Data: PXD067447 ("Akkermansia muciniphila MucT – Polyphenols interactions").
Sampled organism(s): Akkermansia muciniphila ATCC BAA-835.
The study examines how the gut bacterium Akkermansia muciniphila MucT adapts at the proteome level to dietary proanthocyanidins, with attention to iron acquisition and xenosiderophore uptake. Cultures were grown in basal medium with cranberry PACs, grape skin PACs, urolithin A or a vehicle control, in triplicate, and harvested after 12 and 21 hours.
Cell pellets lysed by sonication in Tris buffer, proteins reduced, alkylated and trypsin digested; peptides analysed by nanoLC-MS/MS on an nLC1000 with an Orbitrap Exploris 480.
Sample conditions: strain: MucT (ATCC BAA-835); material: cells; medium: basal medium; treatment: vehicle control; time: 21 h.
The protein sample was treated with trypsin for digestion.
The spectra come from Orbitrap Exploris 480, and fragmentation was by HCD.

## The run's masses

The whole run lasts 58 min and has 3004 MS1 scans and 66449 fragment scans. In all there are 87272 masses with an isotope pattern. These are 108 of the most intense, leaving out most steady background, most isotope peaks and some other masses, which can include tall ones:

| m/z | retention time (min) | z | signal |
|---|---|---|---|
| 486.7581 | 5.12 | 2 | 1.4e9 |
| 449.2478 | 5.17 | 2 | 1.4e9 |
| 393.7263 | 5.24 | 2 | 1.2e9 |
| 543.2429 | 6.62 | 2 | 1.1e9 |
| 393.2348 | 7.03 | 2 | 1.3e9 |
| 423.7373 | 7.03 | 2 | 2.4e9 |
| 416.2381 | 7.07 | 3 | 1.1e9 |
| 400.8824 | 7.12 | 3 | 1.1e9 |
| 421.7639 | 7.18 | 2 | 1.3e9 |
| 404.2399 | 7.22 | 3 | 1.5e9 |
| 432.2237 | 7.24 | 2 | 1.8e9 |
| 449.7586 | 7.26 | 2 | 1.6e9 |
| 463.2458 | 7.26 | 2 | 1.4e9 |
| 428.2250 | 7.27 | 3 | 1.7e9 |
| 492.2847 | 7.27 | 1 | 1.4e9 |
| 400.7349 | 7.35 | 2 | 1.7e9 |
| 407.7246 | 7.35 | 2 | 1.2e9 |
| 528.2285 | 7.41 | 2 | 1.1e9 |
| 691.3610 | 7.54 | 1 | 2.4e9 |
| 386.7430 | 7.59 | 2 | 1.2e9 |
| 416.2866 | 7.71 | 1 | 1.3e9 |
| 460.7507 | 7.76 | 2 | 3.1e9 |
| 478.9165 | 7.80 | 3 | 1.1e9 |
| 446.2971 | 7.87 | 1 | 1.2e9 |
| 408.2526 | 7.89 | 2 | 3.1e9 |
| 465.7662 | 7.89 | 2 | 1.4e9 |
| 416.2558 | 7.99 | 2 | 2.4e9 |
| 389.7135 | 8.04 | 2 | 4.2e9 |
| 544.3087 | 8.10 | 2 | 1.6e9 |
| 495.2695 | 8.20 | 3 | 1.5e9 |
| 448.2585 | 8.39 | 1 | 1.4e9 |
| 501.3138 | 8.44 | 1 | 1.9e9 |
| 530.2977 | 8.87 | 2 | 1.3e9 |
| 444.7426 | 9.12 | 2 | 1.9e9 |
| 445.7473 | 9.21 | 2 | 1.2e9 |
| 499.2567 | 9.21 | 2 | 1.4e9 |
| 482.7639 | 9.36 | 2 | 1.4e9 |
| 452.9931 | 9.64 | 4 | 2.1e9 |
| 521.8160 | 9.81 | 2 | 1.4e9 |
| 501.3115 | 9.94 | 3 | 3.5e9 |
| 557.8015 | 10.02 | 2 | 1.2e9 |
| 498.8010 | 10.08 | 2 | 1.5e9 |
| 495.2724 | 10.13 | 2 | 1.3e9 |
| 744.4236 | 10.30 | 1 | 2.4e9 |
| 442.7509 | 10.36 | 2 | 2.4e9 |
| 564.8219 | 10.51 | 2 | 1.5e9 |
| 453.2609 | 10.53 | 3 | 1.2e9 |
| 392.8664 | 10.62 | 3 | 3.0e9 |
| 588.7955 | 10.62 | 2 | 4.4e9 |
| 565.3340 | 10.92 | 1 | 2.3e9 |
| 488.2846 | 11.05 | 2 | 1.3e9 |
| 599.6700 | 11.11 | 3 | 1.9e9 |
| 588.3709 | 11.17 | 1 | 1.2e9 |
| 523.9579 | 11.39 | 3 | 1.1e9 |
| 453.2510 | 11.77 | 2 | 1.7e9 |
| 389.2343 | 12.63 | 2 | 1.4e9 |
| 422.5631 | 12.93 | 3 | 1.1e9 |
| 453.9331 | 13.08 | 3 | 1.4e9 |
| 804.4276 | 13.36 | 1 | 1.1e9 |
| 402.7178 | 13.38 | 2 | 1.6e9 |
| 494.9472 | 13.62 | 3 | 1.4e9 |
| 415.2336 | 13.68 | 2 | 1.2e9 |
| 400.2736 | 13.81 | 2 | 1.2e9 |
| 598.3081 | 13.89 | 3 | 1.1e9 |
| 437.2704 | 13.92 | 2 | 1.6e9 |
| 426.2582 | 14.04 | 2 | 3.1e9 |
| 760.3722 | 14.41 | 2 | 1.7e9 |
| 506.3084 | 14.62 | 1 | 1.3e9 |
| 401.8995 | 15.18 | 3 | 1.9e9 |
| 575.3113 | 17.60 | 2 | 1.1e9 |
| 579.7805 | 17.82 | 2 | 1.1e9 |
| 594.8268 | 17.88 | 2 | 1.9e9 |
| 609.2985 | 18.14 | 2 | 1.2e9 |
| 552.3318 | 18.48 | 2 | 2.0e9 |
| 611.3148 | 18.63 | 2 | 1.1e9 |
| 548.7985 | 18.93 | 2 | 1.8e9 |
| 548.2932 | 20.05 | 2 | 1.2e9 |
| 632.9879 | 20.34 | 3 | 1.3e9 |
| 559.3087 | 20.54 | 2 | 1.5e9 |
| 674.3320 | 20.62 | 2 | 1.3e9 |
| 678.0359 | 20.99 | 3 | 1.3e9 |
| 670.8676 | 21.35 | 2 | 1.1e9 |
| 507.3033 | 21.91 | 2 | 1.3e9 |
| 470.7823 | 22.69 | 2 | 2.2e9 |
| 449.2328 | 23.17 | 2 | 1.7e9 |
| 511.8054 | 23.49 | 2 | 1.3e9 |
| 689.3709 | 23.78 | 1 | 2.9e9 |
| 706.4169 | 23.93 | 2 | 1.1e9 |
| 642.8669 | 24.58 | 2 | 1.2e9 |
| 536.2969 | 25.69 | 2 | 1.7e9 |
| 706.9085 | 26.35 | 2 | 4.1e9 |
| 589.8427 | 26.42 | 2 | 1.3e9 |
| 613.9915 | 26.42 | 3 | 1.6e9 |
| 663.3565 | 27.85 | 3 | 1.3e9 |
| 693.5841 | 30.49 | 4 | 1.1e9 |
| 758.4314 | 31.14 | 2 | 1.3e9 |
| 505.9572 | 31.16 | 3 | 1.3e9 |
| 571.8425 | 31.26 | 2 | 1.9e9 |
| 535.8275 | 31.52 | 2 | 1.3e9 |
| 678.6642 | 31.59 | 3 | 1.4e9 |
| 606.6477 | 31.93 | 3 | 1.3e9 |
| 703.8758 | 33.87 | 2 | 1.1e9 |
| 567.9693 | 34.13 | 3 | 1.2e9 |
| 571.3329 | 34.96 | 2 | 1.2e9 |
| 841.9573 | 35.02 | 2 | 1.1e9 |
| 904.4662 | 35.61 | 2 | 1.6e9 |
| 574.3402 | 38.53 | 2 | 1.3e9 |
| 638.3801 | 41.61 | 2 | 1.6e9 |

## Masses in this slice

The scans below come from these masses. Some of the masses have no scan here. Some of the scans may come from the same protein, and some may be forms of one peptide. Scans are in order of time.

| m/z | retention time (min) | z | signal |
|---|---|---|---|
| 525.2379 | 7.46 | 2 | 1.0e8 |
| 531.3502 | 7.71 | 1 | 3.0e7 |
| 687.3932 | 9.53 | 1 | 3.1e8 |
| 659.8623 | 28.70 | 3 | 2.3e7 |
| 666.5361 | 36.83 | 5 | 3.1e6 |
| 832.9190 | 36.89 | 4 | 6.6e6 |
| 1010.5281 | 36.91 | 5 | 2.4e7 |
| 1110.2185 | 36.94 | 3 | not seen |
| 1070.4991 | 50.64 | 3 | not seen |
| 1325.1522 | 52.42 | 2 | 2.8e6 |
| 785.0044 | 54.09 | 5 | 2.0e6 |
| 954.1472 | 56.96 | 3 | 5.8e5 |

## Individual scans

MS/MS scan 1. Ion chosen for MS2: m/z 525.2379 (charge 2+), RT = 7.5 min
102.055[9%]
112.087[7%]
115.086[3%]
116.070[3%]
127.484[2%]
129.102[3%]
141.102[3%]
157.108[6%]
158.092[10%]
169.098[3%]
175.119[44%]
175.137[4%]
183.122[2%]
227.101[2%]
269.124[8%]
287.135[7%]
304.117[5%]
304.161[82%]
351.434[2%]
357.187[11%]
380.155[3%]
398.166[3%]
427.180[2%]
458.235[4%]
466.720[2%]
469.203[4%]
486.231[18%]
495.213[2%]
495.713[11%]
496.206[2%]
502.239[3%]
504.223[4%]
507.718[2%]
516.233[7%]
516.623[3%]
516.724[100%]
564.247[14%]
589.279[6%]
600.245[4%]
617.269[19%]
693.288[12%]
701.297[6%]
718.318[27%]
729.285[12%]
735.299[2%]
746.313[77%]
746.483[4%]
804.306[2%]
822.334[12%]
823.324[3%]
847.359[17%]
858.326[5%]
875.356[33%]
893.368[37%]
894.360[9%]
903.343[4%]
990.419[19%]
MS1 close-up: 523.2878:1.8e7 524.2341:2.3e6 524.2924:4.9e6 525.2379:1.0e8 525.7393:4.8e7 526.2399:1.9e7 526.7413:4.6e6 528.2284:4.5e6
Peptide: RAEEMEER
Confidence: 99%
Source protein: Pyrroline-5-carboxylate reductase (proC, B2UP30)
Assignments:
516.724,precursor-NH3++
304.161,y2+
746.313,b6+
175.119,y1+
893.368,y7+
875.356,b7+
718.318,a6+
617.269,b5+
486.231,b4+
847.359,a7+
564.247,y4+
729.285,b6-NH3+
822.334,y6+
693.288,y5+
357.187,b3+
158.092,y1-NH3+
102.055,imm. E
287.135,y2-NH3+
516.233,precursor-H2O++
112.087,imm. R-NH3
157.108,y1-H2O+
589.279,a5+
858.326,b7-NH3+
458.235,a4+
469.203,b4-NH3+
600.245,b5-NH3+

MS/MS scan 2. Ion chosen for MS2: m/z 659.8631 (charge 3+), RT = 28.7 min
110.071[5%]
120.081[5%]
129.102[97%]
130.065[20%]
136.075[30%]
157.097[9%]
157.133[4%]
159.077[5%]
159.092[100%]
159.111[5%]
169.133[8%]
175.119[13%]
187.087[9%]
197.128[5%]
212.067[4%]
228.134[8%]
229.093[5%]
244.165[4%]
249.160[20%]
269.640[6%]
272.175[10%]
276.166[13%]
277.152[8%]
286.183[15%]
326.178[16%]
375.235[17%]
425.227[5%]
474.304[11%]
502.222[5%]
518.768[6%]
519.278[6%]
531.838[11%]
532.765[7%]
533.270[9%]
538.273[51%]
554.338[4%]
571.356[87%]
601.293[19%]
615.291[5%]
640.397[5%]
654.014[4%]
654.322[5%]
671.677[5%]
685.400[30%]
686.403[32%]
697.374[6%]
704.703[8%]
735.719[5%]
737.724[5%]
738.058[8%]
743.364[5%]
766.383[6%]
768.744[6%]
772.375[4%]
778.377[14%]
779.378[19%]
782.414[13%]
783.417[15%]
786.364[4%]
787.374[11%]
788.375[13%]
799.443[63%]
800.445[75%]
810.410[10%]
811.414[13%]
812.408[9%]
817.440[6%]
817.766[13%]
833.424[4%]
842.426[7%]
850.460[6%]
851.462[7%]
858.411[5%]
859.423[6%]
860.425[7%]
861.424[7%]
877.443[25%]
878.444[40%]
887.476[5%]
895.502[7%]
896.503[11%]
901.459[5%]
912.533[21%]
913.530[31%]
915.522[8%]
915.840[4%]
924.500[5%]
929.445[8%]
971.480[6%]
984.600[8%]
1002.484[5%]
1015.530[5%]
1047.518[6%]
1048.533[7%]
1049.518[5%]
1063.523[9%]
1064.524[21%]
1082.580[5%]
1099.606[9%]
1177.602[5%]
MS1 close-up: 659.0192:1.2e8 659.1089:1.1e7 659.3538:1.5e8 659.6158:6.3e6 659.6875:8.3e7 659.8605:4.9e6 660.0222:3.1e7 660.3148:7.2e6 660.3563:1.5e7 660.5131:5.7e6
Peptide: unidentified
Several fragments fit a peptide of similar m/z: YLKNGSDVWLNNPVVTR [z=3] - y1+ 175.119, y2+ 276.166, b2+ 277.152, y3+ 375.235, y4+ 474.304, y5+ 571.356, y6+ 685.400, b7+ 778.377, y7+ 799.443, b8+ 877.443, b9+ 1063.523

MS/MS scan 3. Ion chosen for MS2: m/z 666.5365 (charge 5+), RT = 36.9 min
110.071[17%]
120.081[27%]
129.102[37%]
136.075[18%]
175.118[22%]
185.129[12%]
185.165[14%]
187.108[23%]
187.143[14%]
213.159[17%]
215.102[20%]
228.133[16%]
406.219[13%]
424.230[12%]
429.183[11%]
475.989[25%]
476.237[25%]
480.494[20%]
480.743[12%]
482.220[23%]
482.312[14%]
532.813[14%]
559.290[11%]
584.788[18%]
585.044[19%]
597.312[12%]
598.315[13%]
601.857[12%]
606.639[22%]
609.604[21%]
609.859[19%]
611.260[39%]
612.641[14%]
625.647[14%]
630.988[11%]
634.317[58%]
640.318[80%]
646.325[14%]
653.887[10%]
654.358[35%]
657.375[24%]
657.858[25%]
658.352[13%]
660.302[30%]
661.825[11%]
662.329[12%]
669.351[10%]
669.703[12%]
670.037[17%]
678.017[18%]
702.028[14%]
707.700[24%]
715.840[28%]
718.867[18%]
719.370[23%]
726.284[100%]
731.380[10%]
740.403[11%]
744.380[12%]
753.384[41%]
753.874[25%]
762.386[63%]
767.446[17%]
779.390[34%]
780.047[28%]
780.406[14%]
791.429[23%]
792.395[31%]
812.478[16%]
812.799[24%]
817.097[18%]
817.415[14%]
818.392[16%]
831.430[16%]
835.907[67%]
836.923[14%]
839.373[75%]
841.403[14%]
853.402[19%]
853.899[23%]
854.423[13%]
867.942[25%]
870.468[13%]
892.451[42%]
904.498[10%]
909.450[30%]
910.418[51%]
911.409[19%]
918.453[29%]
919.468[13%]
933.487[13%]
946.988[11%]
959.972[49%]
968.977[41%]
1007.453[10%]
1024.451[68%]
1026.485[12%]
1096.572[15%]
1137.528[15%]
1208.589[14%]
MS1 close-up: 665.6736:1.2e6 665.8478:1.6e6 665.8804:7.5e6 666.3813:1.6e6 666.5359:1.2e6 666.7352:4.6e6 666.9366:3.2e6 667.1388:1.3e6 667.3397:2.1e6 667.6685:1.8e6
Peptide: TGKHPMALRDEVTSPGGTTIAALNALDECGFR
Confidence: 99%
Source protein: Pyrroline-5-carboxylate reductase (proC, B2UP30)
Assignments:
726.284,y6+
640.318,y12++
839.373,y7+
1024.451,y9+
762.386,b14++
634.317,b6-H2O+
910.418,y8+
959.972,b19-H2O++
968.977,b19++
753.384,b14-H2O++
611.260,y5+
909.450,b18-H2O++
918.453,b18++
120.081,imm. F
753.874,b14-NH3++
867.942,b17++
707.700,b21+++
719.370,b13++ isotope
482.220,y4+
175.118,y1+
718.867,b13++
110.071,imm. H
228.133,internal LN
1096.572,b22++
1137.528,y10+
817.415,y16-H2O++
646.325,b19+++
1208.589,y11+
612.641,b18+++
406.219,b4-H2O+
424.230,b4+
185.129,internal AL
731.380,b22+++

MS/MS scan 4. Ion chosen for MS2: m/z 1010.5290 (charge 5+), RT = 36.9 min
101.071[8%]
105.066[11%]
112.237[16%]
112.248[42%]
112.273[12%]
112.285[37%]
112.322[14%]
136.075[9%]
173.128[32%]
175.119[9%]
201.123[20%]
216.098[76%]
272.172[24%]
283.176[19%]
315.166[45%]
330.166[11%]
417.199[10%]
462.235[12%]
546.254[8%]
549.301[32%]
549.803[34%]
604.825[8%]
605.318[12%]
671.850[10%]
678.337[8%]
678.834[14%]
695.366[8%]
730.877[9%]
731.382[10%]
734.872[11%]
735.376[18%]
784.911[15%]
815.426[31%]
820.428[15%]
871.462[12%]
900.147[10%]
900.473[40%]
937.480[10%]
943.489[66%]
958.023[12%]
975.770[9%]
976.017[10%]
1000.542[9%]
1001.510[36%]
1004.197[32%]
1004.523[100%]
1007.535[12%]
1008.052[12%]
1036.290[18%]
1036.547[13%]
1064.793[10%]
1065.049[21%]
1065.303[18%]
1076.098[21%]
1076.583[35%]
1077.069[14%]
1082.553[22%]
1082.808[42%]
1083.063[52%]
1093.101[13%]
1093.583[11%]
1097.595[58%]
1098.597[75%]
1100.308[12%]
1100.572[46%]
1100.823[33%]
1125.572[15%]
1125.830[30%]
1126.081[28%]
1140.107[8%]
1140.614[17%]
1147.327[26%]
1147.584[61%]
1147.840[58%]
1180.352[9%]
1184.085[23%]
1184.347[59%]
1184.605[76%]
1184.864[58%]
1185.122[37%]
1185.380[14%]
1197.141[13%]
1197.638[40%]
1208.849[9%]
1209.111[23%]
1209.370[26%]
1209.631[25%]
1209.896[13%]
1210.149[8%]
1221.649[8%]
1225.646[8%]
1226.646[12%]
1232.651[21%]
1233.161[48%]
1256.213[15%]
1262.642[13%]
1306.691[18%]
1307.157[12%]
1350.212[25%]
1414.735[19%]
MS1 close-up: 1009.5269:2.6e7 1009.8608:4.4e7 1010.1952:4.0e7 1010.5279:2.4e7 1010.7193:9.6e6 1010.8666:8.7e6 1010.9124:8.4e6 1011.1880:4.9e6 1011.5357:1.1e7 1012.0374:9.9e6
Peptide: no reliable match
Several fragments fit a peptide of similar m/z: SIESFANQHVLELVAYQPGKPIEETAR [z=3] - y1+ 175.119, b2+ 201.123, b3+ 330.166, b4+ 417.199, y7+ 815.426, y9+ 1000.542, y10+ 1097.595, y11+ 1225.646

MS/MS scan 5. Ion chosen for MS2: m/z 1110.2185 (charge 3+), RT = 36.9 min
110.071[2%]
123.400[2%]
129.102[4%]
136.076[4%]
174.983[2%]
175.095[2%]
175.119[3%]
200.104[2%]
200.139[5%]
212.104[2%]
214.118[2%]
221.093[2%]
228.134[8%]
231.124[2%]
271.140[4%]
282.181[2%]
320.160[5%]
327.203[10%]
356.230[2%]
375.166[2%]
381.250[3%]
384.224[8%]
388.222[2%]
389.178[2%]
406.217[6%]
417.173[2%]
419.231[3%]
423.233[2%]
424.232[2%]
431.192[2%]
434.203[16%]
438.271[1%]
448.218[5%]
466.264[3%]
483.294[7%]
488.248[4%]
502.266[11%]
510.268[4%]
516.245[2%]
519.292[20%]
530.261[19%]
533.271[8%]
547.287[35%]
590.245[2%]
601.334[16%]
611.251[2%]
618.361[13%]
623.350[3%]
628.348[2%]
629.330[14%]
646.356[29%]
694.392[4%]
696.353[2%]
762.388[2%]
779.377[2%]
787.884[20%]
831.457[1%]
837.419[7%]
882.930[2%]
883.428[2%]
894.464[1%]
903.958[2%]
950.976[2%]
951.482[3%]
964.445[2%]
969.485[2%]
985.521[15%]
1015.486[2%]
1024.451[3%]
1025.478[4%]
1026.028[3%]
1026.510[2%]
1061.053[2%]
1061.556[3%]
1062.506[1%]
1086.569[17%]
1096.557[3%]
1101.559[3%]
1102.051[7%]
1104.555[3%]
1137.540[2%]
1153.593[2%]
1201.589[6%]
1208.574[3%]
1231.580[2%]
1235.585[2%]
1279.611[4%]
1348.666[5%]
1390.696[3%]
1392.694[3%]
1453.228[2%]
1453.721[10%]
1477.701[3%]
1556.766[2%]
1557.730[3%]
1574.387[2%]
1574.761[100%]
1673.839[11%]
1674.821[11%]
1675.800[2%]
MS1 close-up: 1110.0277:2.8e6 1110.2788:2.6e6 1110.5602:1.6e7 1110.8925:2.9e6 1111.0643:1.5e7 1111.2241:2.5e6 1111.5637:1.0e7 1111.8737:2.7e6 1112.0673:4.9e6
Same neutral mass as scan 3, in a different charge state and at about the same time. Recurring here: scan 3's b4+, b14++, b22++, y1+, y5+, y9+, y10+ and y11+.
Peptide: TGKHPMALRDEVTSPGGTTIAALNALDECGFR
Confidence: 90%
Source protein: Pyrroline-5-carboxylate reductase (proC, B2UP30)
Assignments:
406.217,b4-H2O+
1201.589,b24-NH3++
1279.611,y12+
1061.556,b21++ isotope
1104.555,precursor-NH3+++
1208.574,y11+
175.119,y1+
1096.557,b22++
1392.694,y13+
1024.451,y9+
110.071,imm. H
424.232,b4+
1137.540,y10+
611.251,y5+
1453.228,y28++
762.388,b14++
1061.053,b21++

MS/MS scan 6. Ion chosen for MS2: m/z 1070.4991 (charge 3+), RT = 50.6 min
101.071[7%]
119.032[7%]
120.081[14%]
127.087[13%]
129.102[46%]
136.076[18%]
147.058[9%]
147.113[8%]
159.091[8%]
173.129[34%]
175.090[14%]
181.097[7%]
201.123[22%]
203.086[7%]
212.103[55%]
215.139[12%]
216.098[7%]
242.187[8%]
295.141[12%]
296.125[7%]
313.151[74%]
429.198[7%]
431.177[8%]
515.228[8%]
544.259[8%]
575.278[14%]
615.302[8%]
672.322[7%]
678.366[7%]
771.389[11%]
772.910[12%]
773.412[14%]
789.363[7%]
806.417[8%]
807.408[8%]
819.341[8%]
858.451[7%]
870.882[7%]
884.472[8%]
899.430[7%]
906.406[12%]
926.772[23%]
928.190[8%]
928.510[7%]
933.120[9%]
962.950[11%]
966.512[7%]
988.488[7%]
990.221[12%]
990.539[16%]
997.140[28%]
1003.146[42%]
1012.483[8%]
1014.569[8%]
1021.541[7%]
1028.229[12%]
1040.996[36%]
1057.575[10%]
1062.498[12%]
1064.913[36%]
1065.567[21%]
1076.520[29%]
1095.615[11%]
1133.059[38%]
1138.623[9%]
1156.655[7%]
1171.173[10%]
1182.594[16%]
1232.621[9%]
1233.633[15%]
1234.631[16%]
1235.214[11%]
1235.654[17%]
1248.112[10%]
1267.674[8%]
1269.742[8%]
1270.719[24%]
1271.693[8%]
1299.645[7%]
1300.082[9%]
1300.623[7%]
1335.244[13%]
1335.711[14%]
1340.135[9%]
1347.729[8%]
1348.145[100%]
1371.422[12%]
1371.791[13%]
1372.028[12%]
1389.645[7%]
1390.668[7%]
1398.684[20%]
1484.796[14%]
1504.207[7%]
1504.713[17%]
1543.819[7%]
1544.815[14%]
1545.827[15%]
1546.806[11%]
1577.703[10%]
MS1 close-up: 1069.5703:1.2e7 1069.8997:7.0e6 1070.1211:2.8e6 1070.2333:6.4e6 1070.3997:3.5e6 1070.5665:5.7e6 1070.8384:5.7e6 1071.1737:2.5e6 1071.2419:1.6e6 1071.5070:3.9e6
Peptide: AMPNTPCMVLAGVIAYSTGNGVKDEDEEAAR
Confidence: 99%
Source protein: Pyrroline-5-carboxylate reductase (proC, B2UP30)
Assignments:
1348.145,y26++
313.151,internal PNT
1003.146,y29+++
1133.059,y22++
1040.996,y20++
1076.520,y21++
1398.684,b14+
136.076,imm. Y
1504.713,y29++ isotope
1182.594,y23++
575.278,y5+
175.090,a2+
906.406,y17++
295.141,internal PNT-H2O
962.950,y18++
1248.112,y24++
1577.703,y15+
431.177,internal PCMV
819.341,y7+
544.259,internal PCMVL
515.228,b5+
615.302,internal PCMVLA
1012.483,y19++
1504.207,y29++
203.086,b2+
1389.645,y13+
870.882,y16++
789.363,y15++

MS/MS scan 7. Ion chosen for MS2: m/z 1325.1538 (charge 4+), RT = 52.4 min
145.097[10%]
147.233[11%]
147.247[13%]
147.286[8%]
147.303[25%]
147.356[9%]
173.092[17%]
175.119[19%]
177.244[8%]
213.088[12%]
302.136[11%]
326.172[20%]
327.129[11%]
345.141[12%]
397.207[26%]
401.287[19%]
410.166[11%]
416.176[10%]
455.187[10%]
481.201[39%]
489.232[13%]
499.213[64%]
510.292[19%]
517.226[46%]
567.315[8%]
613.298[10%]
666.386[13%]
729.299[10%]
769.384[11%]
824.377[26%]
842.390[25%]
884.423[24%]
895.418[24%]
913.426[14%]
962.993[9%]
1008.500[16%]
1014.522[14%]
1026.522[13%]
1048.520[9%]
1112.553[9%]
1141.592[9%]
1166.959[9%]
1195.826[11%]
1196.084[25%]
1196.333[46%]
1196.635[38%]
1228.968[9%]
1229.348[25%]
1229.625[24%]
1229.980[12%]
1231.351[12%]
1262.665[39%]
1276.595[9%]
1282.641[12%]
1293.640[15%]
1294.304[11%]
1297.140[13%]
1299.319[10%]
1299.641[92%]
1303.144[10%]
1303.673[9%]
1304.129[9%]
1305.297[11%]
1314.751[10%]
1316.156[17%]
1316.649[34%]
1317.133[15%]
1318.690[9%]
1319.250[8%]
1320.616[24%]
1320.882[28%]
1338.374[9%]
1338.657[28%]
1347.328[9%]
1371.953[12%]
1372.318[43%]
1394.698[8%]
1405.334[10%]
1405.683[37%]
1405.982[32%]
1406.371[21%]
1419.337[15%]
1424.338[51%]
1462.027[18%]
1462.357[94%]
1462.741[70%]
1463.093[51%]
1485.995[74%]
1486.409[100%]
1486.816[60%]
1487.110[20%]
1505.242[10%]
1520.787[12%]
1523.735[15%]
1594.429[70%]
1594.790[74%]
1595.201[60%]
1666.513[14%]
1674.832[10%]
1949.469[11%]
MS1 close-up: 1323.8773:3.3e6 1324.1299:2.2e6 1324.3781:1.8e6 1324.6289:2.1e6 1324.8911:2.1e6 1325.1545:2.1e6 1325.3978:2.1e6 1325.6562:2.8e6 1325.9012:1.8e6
Peptide: unidentified

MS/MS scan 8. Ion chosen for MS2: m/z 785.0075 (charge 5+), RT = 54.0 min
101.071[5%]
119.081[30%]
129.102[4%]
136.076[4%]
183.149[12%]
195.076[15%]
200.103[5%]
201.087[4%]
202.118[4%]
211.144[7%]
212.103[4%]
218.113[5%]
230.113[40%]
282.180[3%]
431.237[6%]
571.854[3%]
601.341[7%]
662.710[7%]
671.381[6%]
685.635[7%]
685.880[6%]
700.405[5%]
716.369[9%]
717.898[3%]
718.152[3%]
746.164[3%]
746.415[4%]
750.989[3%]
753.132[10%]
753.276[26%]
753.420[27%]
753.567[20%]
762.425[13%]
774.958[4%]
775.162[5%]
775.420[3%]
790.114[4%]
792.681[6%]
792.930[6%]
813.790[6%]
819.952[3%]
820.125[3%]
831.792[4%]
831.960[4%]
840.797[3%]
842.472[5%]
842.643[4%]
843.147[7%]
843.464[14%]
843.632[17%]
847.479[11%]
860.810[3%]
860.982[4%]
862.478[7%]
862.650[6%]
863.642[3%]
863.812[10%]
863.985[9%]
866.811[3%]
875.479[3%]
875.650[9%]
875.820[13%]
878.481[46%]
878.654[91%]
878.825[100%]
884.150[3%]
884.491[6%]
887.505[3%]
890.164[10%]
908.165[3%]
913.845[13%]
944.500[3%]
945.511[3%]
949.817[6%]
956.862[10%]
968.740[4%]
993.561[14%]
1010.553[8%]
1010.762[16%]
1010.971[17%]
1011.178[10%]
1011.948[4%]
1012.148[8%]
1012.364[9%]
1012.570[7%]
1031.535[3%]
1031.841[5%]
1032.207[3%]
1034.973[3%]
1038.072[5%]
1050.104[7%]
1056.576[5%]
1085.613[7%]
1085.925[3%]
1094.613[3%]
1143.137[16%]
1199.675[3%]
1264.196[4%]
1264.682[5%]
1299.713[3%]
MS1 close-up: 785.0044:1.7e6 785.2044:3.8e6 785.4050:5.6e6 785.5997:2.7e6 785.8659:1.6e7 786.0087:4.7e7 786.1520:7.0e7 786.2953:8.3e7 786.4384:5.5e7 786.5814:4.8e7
Peptide: unassigned

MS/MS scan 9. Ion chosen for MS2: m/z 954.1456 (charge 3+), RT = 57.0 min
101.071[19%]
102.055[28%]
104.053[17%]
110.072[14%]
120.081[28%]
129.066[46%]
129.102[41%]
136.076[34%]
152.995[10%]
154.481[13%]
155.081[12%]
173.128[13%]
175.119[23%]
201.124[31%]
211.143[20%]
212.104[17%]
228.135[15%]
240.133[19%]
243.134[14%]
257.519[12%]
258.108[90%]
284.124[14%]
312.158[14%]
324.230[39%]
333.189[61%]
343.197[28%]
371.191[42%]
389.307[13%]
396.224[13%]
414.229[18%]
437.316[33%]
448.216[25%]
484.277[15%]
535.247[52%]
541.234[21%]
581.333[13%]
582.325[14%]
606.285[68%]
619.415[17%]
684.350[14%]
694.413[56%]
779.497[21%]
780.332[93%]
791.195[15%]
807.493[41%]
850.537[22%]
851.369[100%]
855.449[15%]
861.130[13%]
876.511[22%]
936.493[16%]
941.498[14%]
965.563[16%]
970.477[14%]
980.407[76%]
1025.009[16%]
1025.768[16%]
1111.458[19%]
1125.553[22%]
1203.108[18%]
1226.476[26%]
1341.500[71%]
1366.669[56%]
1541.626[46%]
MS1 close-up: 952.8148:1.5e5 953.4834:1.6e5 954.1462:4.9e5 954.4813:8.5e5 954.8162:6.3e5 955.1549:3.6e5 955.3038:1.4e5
Peptide: GAELPLLISIAAAVSLDDMEAC(pam)ASDGTR
Confidence: 90%
Source protein: Pyrroline-5-carboxylate reductase (proC, B2UP30)
Assignments:
851.369,y8+
780.332,y7+
258.108,b3+
980.407,y9+
1341.500,y12+
606.285,y6+
333.189,y3+
694.413,b7+
1366.669,y26++
535.247,y5+
1541.626,y14+
129.066,b2+
371.191,b4+
807.493,b8+
324.230,internal LPL
437.316,internal LPLL
201.124,internal IS
343.197,a4+
102.055,imm. E
1226.476,y11+
448.216,y4+
175.119,y1+
876.511,b9-H2O+
211.143,internal LP
1111.458,y10+
101.071,a2+
104.053,imm. M
243.134,internal EL
581.333,b6+
173.128,internal IS-CO

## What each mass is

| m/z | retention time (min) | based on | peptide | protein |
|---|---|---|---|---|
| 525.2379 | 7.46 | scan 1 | RAEEMEER | proC |
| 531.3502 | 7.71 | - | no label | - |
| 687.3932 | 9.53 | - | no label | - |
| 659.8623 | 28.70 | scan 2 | no label | - |
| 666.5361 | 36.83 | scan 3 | TGKHPMALRDEVTSPGGTTIAALNALDECGFR | proC |
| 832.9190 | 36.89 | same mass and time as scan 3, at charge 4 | TGKHPMALRDEVTSPGGTTIAALNALDECGFR | proC |
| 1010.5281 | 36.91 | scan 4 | no label | - |
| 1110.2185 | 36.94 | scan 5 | TGKHPMALRDEVTSPGGTTIAALNALDECGFR | proC |
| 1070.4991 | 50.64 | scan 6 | AMPNTPCMVLAGVIAYSTGNGVKDEDEEAAR | proC |
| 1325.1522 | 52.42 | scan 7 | no label | - |
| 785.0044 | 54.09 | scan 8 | no label | - |
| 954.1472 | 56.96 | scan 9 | GAELPLLISIAAAVSLDDMEAC(pam)ASDGTR | proC |

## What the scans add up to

- Scans 1, 3, 5, 6 and 9: 4 peptides of Pyrroline-5-carboxylate reductase (proC, B2UP30). These scans cover residues 86-113, 117-147, 217-248 and 261-268 of its 268 residues.